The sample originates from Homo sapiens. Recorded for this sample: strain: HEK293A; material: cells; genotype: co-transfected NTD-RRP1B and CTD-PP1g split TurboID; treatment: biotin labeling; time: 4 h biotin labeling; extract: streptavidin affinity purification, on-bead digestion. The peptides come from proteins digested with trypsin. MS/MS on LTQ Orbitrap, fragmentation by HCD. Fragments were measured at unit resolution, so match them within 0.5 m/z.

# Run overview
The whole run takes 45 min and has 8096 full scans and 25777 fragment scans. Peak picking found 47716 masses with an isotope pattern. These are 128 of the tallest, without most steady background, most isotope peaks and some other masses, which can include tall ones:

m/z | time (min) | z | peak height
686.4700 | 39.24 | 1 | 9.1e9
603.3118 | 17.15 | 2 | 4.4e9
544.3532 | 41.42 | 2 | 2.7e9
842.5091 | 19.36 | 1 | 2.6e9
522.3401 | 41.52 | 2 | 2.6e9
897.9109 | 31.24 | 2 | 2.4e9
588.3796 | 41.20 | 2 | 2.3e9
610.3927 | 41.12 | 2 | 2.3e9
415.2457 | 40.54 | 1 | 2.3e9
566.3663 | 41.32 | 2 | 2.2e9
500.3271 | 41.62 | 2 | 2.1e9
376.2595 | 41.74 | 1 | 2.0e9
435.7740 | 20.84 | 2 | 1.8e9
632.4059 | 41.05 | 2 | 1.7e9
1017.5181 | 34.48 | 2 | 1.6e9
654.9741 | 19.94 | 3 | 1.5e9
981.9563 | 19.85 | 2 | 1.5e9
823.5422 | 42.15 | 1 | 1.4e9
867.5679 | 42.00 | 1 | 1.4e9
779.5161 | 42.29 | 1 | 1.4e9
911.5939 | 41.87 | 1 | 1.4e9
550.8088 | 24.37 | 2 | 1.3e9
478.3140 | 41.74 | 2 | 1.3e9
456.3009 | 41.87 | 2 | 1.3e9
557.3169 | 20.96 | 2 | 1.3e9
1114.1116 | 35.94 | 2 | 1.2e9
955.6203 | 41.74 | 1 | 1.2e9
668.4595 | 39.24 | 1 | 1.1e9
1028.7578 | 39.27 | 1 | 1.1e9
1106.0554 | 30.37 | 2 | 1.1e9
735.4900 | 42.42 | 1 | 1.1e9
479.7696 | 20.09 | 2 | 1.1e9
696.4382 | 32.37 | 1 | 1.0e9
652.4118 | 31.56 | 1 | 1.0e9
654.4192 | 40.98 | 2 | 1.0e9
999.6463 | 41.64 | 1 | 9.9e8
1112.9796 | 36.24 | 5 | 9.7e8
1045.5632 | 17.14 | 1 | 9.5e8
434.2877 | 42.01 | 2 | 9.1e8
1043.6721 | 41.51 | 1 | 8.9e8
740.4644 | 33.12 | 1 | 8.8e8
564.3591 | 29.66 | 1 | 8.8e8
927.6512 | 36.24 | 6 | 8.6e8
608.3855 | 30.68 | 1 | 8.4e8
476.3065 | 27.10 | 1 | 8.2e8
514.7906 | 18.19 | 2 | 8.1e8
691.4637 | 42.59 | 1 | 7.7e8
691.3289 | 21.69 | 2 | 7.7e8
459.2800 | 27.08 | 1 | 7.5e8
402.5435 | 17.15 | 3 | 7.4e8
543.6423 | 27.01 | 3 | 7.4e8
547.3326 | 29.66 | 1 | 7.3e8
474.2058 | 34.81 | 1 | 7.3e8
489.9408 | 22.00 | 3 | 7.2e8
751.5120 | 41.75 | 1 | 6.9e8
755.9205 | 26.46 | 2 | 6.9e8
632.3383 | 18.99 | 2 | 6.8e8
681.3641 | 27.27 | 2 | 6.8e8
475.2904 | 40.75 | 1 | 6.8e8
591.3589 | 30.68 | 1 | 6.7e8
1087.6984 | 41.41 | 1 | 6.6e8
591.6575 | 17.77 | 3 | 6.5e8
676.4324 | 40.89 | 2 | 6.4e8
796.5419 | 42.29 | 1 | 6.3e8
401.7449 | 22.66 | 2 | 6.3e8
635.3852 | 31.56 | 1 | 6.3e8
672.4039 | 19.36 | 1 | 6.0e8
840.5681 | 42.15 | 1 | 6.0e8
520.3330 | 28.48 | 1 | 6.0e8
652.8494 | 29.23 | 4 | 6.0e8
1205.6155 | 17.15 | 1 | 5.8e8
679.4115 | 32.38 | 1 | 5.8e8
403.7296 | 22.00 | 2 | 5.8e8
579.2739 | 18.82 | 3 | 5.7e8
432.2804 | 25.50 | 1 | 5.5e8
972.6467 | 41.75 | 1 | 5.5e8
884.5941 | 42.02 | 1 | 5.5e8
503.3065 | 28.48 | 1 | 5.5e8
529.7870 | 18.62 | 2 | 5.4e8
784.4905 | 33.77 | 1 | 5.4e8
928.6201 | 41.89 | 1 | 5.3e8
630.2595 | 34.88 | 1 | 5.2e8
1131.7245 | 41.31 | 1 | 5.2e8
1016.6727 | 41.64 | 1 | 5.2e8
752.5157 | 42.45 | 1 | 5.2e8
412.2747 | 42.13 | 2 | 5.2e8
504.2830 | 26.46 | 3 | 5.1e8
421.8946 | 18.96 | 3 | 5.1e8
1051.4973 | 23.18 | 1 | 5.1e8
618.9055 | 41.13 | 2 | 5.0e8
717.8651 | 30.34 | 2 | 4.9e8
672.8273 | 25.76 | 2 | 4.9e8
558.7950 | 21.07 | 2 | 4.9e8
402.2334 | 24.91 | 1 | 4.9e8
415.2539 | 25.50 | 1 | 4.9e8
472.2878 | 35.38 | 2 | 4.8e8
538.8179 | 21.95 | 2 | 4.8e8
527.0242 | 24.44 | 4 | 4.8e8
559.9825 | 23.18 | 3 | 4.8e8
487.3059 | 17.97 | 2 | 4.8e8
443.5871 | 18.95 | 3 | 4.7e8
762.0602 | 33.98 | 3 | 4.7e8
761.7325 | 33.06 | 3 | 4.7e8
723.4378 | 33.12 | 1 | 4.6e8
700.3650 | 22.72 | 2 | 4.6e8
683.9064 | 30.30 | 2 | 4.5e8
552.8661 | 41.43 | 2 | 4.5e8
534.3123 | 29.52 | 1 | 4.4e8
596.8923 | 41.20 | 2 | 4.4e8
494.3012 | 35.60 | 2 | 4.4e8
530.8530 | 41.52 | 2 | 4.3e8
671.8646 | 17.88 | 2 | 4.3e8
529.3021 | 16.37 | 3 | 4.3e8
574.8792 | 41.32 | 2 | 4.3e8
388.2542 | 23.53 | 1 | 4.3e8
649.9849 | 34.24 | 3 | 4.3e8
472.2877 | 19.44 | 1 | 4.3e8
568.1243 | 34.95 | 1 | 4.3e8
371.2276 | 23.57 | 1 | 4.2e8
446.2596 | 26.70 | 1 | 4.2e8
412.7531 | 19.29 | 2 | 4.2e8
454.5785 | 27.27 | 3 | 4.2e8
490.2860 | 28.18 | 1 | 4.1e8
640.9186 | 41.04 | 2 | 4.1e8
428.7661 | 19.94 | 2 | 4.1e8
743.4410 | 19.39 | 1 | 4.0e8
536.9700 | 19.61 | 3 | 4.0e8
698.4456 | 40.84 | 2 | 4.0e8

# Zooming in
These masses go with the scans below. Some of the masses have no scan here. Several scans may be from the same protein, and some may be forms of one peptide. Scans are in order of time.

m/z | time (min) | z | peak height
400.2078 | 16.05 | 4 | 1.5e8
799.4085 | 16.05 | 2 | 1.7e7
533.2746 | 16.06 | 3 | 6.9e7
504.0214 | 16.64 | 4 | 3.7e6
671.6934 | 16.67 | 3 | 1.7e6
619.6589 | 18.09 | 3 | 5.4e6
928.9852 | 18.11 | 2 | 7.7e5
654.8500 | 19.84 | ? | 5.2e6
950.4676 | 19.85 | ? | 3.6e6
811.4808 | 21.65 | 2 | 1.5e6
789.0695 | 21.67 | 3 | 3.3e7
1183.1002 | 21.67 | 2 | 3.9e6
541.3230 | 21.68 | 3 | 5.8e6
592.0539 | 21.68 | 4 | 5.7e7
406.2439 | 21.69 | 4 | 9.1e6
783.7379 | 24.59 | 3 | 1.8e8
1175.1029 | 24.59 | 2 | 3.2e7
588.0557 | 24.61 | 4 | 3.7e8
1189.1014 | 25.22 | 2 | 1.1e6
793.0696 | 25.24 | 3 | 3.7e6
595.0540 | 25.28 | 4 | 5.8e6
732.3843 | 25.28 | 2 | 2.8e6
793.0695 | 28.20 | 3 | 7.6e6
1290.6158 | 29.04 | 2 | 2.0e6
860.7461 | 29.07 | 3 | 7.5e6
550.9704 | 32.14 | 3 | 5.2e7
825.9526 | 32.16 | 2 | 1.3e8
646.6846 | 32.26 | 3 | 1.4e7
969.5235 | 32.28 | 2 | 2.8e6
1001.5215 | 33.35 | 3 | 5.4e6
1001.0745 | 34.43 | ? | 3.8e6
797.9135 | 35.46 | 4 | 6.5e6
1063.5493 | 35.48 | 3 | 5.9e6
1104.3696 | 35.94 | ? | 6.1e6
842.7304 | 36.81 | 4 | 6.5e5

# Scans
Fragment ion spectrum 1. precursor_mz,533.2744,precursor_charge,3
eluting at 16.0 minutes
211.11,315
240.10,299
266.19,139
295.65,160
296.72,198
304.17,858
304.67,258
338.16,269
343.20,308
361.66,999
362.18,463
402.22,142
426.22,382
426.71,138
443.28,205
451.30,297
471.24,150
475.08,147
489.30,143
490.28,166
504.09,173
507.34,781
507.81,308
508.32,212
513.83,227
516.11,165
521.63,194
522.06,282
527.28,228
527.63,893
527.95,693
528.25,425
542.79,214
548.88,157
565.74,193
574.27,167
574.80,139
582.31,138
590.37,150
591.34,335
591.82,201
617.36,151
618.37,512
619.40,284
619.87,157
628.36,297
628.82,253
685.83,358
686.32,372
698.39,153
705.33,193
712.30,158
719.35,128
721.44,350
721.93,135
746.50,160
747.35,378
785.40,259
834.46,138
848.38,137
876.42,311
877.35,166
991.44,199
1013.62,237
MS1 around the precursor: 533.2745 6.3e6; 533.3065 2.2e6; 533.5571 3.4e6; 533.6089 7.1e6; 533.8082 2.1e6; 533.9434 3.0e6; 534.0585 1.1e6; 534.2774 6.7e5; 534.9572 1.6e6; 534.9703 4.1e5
Likeliest peptide: ARDKFEEDRIYR, high, 99%
Annotation:
211.11  b2-NH3
304.17  y4++
338.16  y2
343.20  b3
426.22  y6++
443.28  a4
451.30  y3
471.24  b4
527.63  precursor-H2O+++
574.27  b9++
590.37  y4-NH3 or a5
618.37  b5
628.36  y9++
686.32  y10++
705.33  y5-NH3
712.30  b11++
747.35  b6
834.46  y6-NH3
876.42  b7
877.35  b7 iso1
991.44  b8

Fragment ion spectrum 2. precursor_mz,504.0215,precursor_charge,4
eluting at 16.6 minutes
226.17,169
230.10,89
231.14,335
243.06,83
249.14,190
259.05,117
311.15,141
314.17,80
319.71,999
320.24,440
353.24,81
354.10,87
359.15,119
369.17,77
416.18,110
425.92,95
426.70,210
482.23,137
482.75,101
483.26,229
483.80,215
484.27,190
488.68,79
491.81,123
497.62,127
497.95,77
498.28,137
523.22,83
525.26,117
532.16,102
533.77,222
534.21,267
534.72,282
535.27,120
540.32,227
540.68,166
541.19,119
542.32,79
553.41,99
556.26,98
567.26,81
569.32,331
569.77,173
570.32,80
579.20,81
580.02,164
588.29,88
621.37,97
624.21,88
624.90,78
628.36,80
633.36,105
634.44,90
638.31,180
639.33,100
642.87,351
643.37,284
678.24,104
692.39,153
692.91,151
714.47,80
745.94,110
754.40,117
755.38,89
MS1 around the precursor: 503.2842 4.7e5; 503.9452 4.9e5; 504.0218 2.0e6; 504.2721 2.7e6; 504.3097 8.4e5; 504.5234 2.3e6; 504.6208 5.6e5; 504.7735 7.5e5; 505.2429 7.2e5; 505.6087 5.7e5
Likeliest peptide: EFTQQNKATLVDHGIRR, high, 99%
Annotation:
249.14  a2
314.17  y2-NH3
319.71  y5++
483.26  y8++ or y4-H2O
533.77  y9++
569.32  y10++
633.36  y11++
638.31  y5
754.40  y13++

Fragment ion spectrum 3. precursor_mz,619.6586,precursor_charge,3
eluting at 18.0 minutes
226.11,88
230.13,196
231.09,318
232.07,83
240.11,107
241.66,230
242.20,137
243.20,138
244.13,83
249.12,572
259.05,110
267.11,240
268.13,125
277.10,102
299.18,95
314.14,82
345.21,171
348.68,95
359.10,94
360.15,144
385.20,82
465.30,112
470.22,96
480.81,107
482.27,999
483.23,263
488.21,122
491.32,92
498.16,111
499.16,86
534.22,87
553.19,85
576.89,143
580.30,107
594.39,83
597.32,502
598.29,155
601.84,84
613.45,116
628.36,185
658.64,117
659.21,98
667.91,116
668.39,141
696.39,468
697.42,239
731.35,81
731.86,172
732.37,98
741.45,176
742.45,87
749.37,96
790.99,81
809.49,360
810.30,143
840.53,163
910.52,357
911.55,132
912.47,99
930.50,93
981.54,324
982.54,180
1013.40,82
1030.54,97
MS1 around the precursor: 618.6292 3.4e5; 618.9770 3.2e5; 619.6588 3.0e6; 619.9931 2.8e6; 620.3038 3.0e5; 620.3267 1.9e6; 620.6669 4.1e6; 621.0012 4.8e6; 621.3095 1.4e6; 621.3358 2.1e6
Compared with scan 2, the neutral mass is about 156.10 Da lighter. Shifted by that mass, divided by the ion's charge: that scan's y5 to 482.27 (y4 here), y5++ to 241.66 (y4++ here), y10++ to 491.32 (y9++ here).
Likeliest peptide: EFTQQNKATLVDHGIR, high, 99%
Annotation:
241.66  y4++
249.12  a2
277.10  b2
345.21  y3
348.68  y6++
360.15  b3-H2O
465.30  y4-NH3 or b8-H2O++
482.27  y4
483.23  y4 iso1
488.21  b4-H2O
491.32  y9++
580.30  y5-NH3
597.32  y5
598.29  y5 iso1
696.39  y6
697.42  y6 iso1
790.99  y14++
809.49  y7
810.30  y7 iso1
910.52  y8
911.55  y8 iso1
981.54  y9
982.54  y9 iso1
1030.54  b9-H2O

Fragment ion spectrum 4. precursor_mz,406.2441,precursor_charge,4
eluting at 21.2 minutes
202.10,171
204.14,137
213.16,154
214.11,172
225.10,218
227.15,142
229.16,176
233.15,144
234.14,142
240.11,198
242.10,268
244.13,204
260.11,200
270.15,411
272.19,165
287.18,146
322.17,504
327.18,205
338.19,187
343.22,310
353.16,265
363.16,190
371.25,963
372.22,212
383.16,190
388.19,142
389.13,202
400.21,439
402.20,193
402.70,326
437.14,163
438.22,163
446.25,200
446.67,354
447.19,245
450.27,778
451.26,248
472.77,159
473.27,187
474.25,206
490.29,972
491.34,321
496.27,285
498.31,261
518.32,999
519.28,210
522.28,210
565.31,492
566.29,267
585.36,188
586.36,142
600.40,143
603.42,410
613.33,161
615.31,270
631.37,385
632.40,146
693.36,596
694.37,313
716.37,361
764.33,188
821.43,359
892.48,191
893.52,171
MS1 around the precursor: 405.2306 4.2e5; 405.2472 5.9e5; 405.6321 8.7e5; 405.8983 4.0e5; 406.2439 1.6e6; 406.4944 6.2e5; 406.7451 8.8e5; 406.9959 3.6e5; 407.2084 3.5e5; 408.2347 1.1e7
Likeliest peptide: RLTFLVAQKDFRK, high, 99%
Annotation:
270.15  b2
343.22  a3
371.25  b3
372.22  b3 iso1
446.67  y7++
450.27  y3
451.26  y3 iso1
496.27  y8++
518.32  b4
519.28  b4 iso1
565.31  y4
613.33  b5-H2O
631.37  b5
632.40  b5 iso1
693.36  y5
694.37  y5 iso1
821.43  y6
892.48  y7

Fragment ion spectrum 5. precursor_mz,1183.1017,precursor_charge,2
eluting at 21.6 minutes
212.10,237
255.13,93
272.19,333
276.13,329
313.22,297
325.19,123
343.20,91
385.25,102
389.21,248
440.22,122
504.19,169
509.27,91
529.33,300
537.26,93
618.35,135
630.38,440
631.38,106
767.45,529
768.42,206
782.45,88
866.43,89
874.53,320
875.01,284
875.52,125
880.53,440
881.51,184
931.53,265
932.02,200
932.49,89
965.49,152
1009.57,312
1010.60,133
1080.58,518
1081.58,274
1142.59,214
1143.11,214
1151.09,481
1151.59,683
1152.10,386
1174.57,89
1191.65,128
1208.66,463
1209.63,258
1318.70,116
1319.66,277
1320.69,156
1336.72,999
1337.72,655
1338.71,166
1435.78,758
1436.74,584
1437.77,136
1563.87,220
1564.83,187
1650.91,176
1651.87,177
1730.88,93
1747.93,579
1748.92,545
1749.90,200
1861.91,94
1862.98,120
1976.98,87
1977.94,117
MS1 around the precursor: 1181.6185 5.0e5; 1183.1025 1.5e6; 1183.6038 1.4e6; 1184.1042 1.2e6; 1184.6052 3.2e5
Likeliest peptide: M[Oxidation]QLDNPSKVQQAELHTGSLPR, high, 99%
Annotation:
255.13  y2-NH3
272.19  y2
276.13  b2
385.25  y3
389.21  b3
504.19  b4
529.33  y5
618.35  b5
630.38  y6
631.38  y6 iso1
767.45  y7
768.42  y7 iso1
782.45  y14++
874.53  y16++
880.53  y8
881.51  y8 iso1
931.53  y17++
1009.57  y9
1010.60  y9 iso1
1080.58  y10
1081.58  y10 iso1
1191.65  y11-NH3
1208.66  y11
1209.63  y11 iso1
1318.70  y12-H2O
1319.66  y12-NH3
1320.69  y12-NH3 iso1
1336.72  y12
1337.72  y12 iso1
1435.78  y13
1436.74  y13 iso1
1563.87  y14
1564.83  y14 iso1
1650.91  y15
1651.87  y15 iso1
1730.88  y16-NH3
1747.93  y16
1748.92  y16 iso1
1861.91  y17
1862.98  y17 iso1
1976.98  y18
1977.94  y18 iso1

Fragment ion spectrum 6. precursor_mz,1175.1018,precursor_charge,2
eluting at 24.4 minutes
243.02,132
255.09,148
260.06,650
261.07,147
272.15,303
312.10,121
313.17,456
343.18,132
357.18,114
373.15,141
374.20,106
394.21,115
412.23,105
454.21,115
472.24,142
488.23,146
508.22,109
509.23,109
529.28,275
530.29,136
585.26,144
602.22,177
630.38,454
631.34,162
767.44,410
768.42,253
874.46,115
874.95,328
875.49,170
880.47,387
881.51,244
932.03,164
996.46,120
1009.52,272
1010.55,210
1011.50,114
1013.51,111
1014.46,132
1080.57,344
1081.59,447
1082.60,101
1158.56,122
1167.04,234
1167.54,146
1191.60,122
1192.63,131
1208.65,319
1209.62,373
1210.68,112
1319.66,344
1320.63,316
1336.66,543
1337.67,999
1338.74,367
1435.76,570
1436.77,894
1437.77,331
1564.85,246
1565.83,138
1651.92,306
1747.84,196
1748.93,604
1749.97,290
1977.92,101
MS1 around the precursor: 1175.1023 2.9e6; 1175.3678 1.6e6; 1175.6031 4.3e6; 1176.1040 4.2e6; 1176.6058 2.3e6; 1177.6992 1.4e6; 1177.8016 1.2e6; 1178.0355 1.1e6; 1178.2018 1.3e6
Relative to scan 5, this peptide measures about 16.00 Da lighter. The peaks in common include that scan's y8, y9, y10, y11, y12, y13, y16 and y16++. Moved by the same mass: that scan's b2 to 260.06, b3 to 373.15, b4 to 488.23, b5 to 602.22.
Likeliest peptide: MQLDNPSKVQQAELHTGSLPR, high, 99%
Annotation:
243.02  b2-NH3
255.09  y2-NH3
260.06  b2
272.15  y2
373.15  b3
454.21  y4-H2O
472.24  y4
488.23  b4
529.28  y5
585.26  b5-NH3
602.22  b5
630.38  y6
631.34  y6 iso1
767.44  y7
768.42  y7 iso1
874.95  y16++
880.47  y8
881.51  y8 iso1
996.46  b9-NH3
1009.52  y9
1010.55  y9 iso1
1013.51  b9
1080.57  y10
1167.04  precursor-NH3++
1191.60  y11-NH3
1208.65  y11
1319.66  y12-NH3
1320.63  y12-NH3 iso1
1336.66  y12
1435.76  y13
1564.85  b14-H2O
1565.83  b14-H2O iso1
1747.84  y16

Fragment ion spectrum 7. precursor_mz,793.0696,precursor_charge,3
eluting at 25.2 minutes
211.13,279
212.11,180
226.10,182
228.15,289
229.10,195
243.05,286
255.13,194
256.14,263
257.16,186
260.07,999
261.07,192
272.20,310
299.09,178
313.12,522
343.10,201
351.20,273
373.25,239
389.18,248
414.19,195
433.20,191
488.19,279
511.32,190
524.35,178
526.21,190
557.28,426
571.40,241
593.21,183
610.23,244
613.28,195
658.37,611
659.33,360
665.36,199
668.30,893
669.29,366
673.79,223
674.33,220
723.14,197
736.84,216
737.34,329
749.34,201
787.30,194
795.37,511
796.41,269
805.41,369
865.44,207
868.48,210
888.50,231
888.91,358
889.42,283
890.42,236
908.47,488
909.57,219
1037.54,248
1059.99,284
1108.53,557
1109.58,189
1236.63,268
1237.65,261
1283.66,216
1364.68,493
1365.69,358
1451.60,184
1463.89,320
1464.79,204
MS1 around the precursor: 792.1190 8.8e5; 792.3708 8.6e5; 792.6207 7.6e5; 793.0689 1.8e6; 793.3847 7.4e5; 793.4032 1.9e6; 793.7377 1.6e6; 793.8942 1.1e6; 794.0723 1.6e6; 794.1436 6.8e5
Against scan 6, the neutral mass is about 28.00 Da heavier. Recurring here: scan 6's b2, b3, b4 and y2. Shifted by that mass: scan 6's y5 to 557.28, y6 to 658.37, y7 to 795.37, y8 to 908.47, y9 to 1037.54.
Likeliest peptide: MQLDNPSKVQQAELHTGS[Formyl]LPR, fairly high, 85%
Annotation:
243.05  b2-NH3
255.13  y2-NH3
260.07  b2
272.20  y2
373.25  b3
488.19  b4
557.28  y5
571.40  b10++
658.37  y6
673.79  y12-H2O++
795.37  y7
888.91  y16++
908.47  y8
909.57  y8 iso1
1037.54  y9
1059.99  y19++
1108.53  y10
1109.58  y10 iso1
1236.63  y11
1237.65  y11 iso1
1364.68  y12
1365.69  y12 iso1
1463.89  y13
1464.79  y13 iso1

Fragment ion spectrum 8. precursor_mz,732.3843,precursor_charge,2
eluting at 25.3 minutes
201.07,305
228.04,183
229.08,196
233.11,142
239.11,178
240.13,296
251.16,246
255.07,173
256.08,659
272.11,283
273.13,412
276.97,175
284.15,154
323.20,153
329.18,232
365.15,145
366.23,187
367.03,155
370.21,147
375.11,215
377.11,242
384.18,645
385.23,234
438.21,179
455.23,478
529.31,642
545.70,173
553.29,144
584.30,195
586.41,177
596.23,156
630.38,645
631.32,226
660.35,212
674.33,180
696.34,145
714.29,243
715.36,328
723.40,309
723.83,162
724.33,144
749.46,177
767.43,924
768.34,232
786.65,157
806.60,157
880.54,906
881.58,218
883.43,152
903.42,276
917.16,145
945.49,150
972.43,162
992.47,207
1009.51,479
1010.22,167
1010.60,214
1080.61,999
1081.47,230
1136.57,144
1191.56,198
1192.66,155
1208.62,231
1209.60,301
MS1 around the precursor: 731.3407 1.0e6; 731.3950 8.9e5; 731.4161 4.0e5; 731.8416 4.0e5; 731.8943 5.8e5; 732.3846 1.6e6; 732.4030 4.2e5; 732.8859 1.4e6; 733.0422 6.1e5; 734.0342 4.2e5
Compared with scan 6, this peptide measures about 885.43 Da lighter. Recurring here: that scan's y2, y5, y6, y7, y8, y9, y10 and y11.
Likeliest peptide: [Formyl]-VQQAELHTGSLPR, fairly high, 85%
Annotation:
228.04  a2
239.11  b2-NH3
256.08  b2
272.11  y2
366.23  b3-H2O
384.18  b3
385.23  y3
438.21  b4-NH3
455.23  b4
529.31  y5
584.30  b5
630.38  y6
631.32  y6 iso1
723.40  precursor-H2O++
767.43  y7
768.34  y7 iso1
880.54  y8
881.58  y8 iso1
992.47  b9
1009.51  y9
1080.61  y10
1081.47  y10 iso1
1191.56  y11-NH3
1208.62  y11

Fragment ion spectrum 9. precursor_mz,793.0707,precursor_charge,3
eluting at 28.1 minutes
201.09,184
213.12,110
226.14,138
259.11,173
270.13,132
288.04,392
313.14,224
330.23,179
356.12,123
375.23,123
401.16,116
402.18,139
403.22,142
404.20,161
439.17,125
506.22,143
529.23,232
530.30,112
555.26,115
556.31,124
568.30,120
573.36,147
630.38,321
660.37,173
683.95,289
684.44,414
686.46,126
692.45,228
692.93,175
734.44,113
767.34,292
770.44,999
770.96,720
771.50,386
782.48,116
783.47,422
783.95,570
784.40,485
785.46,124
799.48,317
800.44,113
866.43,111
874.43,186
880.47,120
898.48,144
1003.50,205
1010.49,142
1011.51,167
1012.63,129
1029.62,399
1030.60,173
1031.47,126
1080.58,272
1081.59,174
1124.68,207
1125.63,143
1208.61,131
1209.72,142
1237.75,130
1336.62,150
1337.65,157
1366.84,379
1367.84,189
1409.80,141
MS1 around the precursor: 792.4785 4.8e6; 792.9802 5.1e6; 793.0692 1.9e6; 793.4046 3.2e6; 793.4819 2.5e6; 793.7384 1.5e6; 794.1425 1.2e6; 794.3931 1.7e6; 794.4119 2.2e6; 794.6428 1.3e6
Against scan 6, this peptide measures about 28.00 Da heavier. The peaks in common include scan 6's y5, y6, y7, y8, y10, y11 and y12. Moved by the same mass: scan 6's b2 to 288.04, b3 to 401.16.
Likeliest peptide: [Formyl]-MQLDNPSKVQQAELHTGSLPR, fairly high, 85%
Annotation:
270.13  b2-H2O
288.04  b2
401.16  b3
529.23  y5
630.38  y6
767.34  y7
782.48  y14++
874.43  b15++ or y16++
880.47  y8
1080.58  y10
1081.59  y10 iso1
1208.61  y11
1336.62  y12
1337.65  y12 iso1

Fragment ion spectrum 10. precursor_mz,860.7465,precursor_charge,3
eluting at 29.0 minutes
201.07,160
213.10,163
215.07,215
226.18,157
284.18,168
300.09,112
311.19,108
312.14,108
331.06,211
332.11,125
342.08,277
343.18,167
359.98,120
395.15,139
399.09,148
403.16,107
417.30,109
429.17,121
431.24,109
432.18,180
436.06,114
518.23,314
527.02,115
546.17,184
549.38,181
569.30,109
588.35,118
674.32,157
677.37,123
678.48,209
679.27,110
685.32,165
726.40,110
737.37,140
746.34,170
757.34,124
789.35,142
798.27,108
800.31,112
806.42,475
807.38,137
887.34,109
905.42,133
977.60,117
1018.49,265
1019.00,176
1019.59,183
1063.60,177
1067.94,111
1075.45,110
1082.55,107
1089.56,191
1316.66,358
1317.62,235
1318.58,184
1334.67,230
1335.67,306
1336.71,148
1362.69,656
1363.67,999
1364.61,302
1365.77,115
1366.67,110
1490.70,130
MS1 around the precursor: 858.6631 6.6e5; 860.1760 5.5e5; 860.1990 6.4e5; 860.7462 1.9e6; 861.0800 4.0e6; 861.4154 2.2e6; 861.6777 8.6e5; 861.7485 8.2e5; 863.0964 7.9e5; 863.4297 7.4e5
Likeliest peptide: ITSENPDEGFKPS[Formyl]SGTVQELNFR, low, 40%; ITSENPDEGFKPSS[Formyl]GTVQELNFR, low, 40%; ITSENPDEGFK[Formyl]PSSGTVQELNFR, very low, 10%
Too few site-determining ions to place the modification firmly.
Annotation for the leading candidate:
215.07  b2
284.18  b3-H2O
431.24  b4
549.38  y4
678.48  y5
757.34  b7
806.42  y6
807.38  y6 iso1
905.42  y7
1018.49  y18++
1063.60  y9
1075.45  y19++
1362.69  y12
1490.70  y13

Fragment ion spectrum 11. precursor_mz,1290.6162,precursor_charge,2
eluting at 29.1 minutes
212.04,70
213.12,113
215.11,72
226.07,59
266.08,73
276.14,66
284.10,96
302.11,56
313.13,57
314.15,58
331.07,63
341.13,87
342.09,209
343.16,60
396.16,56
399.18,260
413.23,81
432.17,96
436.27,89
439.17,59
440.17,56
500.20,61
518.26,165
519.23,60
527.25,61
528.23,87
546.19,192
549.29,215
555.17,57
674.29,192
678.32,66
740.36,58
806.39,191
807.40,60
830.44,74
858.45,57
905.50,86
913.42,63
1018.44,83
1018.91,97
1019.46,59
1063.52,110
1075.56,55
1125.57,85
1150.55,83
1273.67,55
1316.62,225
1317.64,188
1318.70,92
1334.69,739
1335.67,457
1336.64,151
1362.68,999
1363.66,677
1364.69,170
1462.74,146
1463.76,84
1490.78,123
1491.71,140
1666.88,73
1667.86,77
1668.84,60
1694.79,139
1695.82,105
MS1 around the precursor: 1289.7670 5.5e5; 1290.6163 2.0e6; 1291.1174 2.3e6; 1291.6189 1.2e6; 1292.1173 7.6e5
Likeliest peptide: ITSENPDEGFK[Formyl]PSSGTVQELNFR, medium, 80%
Annotation:
215.11  b2
284.10  b3-H2O
302.11  b3
413.23  b4-H2O
436.27  y3
527.25  b5-H2O
528.23  b5-NH3
549.29  y4
678.32  y5
740.36  b7-NH3
806.39  y6
807.40  y6 iso1
858.45  a8
905.50  y7
1018.44  y18++
1063.52  y9
1075.56  y19++
1150.55  y10
1316.62  y12-H2O
1334.69  y12
1335.67  y12 iso1
1490.78  y13
1491.71  y13 iso1
1694.79  y15
1695.82  y15 iso1

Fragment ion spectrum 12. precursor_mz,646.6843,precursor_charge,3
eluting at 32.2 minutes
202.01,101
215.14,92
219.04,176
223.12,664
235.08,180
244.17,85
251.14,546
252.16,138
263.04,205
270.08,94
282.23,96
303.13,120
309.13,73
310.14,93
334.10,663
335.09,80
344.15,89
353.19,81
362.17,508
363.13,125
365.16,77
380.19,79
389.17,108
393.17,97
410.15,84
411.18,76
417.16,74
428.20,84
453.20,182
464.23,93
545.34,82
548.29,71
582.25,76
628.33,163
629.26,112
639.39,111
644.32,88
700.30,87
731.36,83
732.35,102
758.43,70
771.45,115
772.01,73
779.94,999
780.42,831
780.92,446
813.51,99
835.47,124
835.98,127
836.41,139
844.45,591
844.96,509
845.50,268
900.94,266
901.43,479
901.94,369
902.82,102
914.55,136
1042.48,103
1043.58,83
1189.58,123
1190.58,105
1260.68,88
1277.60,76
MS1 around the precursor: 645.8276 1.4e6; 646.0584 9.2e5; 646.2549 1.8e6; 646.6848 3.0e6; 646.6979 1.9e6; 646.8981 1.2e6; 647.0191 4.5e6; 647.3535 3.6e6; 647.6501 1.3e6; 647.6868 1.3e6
Likeliest peptide: HLEPALAFQLELNRMR, high, 98%
Annotation:
223.12  a2
251.14  b2
362.17  b3-H2O
363.13  b3-H2O iso1
380.19  b3
548.29  b5
639.39  y10++
731.36  y12++
732.35  b7
779.94  y13++
835.47  y14-H2O++
844.45  y14++
901.43  y15++
914.55  y7-NH3
1260.68  y10-NH3
1277.60  y10

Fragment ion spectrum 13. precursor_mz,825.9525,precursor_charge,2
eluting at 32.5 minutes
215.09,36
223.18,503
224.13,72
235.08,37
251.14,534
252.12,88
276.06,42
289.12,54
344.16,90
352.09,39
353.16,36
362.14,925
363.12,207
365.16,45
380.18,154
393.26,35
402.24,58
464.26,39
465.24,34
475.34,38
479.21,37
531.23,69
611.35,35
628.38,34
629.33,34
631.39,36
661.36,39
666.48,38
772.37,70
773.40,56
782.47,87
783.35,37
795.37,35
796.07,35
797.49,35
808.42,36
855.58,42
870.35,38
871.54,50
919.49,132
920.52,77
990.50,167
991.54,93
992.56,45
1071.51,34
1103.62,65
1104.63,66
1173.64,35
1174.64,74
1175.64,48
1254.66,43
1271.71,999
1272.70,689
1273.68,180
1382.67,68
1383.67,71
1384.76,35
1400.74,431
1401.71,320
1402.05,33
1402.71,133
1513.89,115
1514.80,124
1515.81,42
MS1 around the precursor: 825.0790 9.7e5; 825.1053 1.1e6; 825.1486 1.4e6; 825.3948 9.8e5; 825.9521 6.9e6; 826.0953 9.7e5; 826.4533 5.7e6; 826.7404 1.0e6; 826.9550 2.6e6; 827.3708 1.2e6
Relative to scan 12, the neutral mass is about 287.14 Da lighter. Recurring here: scan 12's b2 and b3. Moved by the same mass: that scan's y10 to 990.50 (y8 here).
Likeliest peptide: HLEPALAFQLELNR, high, 99%
Annotation:
223.18  a2
251.14  b2
289.12  y2
352.09  a3
362.14  b3-H2O
363.12  b3-H2O iso1
380.18  b3
402.24  y3
531.23  y4
661.36  b6
772.37  y6
919.49  y7
920.52  y7 iso1
990.50  y8
991.54  y8 iso1
1174.64  y10
1175.64  y10 iso1
1254.66  y11-NH3
1271.71  y11
1272.70  y11 iso1
1382.67  y12-H2O
1383.67  y12-NH3
1384.76  y12-NH3 iso1
1400.74  y12
1401.71  y12 iso1
1513.89  y13
1514.80  y13 iso1

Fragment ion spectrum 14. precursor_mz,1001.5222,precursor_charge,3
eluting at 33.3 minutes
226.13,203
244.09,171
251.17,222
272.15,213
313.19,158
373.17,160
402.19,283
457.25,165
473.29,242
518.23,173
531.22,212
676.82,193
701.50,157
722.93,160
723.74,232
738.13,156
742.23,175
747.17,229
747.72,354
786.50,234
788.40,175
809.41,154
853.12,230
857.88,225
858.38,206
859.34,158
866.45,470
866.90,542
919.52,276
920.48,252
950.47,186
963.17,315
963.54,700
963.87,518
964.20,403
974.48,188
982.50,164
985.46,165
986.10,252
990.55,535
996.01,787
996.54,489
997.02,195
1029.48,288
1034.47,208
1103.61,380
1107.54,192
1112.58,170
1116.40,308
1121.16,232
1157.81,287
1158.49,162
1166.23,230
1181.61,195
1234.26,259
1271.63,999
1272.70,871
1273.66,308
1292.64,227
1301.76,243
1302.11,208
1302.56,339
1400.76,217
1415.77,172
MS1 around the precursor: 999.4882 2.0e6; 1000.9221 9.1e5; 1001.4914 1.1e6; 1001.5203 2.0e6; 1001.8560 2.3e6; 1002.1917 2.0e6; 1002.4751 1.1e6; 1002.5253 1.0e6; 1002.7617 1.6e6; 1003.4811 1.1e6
Compared with scan 13, this peptide measures about 1351.65 Da heavier. Recurring here: scan 13's y3, y4, y7, y8, y11 and y12.
Likeliest peptide: DKFEEDRIYRHLEPALAFQLELNR, high, 99%
Annotation:
226.13  b2-H2O
244.09  b2
272.15  y2-NH3
373.17  b3-H2O
402.19  y3
531.22  y4
676.82  b10++
857.88  b13-NH3++ or b13-H2O++
866.90  b13++
919.52  y7
950.47  b15++
963.54  y23+++
985.46  y16++
990.55  y8
1103.61  y9
1107.54  b18-NH3++ or b18-H2O++
1116.40  b18++
1271.63  y11
1272.70  y11 iso1
1292.64  b21-NH3++ or b21-H2O++
1400.76  y12

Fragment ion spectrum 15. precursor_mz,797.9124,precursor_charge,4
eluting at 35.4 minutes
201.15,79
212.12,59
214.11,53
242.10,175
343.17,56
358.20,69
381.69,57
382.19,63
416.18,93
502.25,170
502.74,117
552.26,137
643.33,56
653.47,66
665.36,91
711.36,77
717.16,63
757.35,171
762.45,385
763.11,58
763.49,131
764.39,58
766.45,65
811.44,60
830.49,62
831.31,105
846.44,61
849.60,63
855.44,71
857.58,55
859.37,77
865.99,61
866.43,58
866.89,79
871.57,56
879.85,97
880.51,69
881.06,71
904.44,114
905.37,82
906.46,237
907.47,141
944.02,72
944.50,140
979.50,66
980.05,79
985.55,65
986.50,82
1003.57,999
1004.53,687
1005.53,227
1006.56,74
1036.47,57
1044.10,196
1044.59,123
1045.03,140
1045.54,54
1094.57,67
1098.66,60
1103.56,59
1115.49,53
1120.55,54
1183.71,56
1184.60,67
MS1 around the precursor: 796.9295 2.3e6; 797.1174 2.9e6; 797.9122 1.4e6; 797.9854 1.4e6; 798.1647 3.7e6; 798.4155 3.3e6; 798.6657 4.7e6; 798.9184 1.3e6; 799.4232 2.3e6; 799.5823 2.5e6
Likeliest peptide: KVNNADDFPNLFRQVQAEVPGSPIFVMR, high, 99%
Annotation:
381.69  y6++
502.25  y9++
552.26  y4
665.36  y5
757.35  b7
762.45  y6
766.45  b13++
830.49  b14++
849.60  y7
879.85  b15++ or b24+++
904.44  b8
905.37  b8 iso1
906.46  y8
944.02  b16++
979.50  b17++
985.55  y9-H2O
986.50  y9-NH3
1003.57  y9
1004.53  y9 iso1
1044.10  b18++
1094.57  y19++
1115.49  b10

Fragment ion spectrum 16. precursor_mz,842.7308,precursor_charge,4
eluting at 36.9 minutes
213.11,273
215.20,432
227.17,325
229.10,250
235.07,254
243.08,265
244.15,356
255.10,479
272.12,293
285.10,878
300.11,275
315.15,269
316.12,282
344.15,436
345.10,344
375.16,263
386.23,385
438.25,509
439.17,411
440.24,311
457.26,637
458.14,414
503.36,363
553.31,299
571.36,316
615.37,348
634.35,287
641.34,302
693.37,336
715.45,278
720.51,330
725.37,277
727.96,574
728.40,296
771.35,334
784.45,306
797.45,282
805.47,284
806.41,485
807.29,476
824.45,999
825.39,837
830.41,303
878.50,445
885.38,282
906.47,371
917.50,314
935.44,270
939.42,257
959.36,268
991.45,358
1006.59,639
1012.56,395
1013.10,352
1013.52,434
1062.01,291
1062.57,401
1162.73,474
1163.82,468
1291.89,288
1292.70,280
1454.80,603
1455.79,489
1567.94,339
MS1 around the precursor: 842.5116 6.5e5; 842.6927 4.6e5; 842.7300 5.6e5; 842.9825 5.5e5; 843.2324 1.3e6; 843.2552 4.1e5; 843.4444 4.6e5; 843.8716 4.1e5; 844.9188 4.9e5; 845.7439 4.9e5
Likeliest peptide: GQVLPAHTLLNTVDVELIYEGVKYVLKVTR, fairly high, 90%
Annotation:
285.10  b3
375.16  y3
503.36  y4
553.31  y9++
715.45  y6
727.96  y12++
784.45  y13++
878.50  y7
885.38  b24+++
917.50  b9
1006.59  y8
1012.56  y17++ or b10-H2O
1013.52  b10-NH3
1062.57  y18++
1162.73  y10
1291.89  y11
1292.70  y11 iso1
1454.80  y12
1455.79  y12 iso1
1567.94  y13

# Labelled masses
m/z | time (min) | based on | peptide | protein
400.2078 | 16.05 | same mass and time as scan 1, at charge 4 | ARDKFEEDRIYR | ACACA
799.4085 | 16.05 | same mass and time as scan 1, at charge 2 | ARDKFEEDRIYR | ACACA
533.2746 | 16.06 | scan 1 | ARDKFEEDRIYR | ACACA
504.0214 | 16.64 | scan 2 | EFTQQNKATLVDHGIRR | ACACA
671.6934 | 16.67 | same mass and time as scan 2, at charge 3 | EFTQQNKATLVDHGIRR | ACACA
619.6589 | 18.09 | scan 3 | EFTQQNKATLVDHGIR | ACACA
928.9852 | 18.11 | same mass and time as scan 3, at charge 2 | EFTQQNKATLVDHGIR | ACACA
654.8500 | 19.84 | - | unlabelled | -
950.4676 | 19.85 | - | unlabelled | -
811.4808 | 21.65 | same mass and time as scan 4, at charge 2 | RLTFLVAQKDFRK | ACACA
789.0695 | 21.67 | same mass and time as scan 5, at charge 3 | M[Oxidation]QLDNPSKVQQAELHTGSLPR | ACACA
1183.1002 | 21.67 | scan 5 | M[Oxidation]QLDNPSKVQQAELHTGSLPR | ACACA
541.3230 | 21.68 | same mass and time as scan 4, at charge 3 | RLTFLVAQKDFRK | ACACA
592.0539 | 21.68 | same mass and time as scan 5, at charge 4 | M[Oxidation]QLDNPSKVQQAELHTGSLPR | ACACA
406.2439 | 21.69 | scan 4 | RLTFLVAQKDFRK | ACACA
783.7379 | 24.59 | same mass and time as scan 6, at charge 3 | MQLDNPSKVQQAELHTGSLPR | ACACA
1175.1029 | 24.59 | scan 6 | MQLDNPSKVQQAELHTGSLPR | ACACA
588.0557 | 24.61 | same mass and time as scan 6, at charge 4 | MQLDNPSKVQQAELHTGSLPR | ACACA
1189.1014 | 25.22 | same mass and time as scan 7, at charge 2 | MQLDNPSKVQQAELHTGS[Formyl]LPR | ACACA
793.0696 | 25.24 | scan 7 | MQLDNPSKVQQAELHTGS[Formyl]LPR | ACACA
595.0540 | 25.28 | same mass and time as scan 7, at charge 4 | MQLDNPSKVQQAELHTGS[Formyl]LPR | ACACA
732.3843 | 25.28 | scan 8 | [Formyl]-VQQAELHTGSLPR | ACACA
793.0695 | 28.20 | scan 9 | [Formyl]-MQLDNPSKVQQAELHTGSLPR | ACACA
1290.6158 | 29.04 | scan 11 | ITSENPDEGFK[Formyl]PSSGTVQELNFR (uncertain) | ACACA (or a close relative), if the peptide is right
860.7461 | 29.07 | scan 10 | ITSENPDEGFKPS[Formyl]SGTVQELNFR (site uncertain) | ACACA (or a close relative)
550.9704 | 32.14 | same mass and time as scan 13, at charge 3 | HLEPALAFQLELNR | ACACA (or a close relative)
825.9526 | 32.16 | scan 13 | HLEPALAFQLELNR | ACACA (or a close relative)
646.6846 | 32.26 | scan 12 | HLEPALAFQLELNRMR | ACACA (or a close relative)
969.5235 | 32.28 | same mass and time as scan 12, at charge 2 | HLEPALAFQLELNRMR | ACACA (or a close relative)
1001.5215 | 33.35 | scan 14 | DKFEEDRIYRHLEPALAFQLELNR | ACACA
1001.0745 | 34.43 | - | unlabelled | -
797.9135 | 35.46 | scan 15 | KVNNADDFPNLFRQVQAEVPGSPIFVMR | ACACA
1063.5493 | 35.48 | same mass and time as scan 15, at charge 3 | KVNNADDFPNLFRQVQAEVPGSPIFVMR | ACACA
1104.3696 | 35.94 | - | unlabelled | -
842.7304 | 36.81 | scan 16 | GQVLPAHTLLNTVDVELIYEGVKYVLKVTR | ACACA

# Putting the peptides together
- Scans 1, 2, 3, 4, 5, 6, 7, 8, 9, 10, 12, 13, 14, 15 and 16: 12 peptides of Acetyl-CoA carboxylase 1 (ACACA, Q13085). These scans cover residues 323-350, 510-532, 658-687, 818-838, 1310-1338 and 1360-1387 of its 2346 residues. 3 of the peptides could also come from a close relative. Scan 11 may belong here too.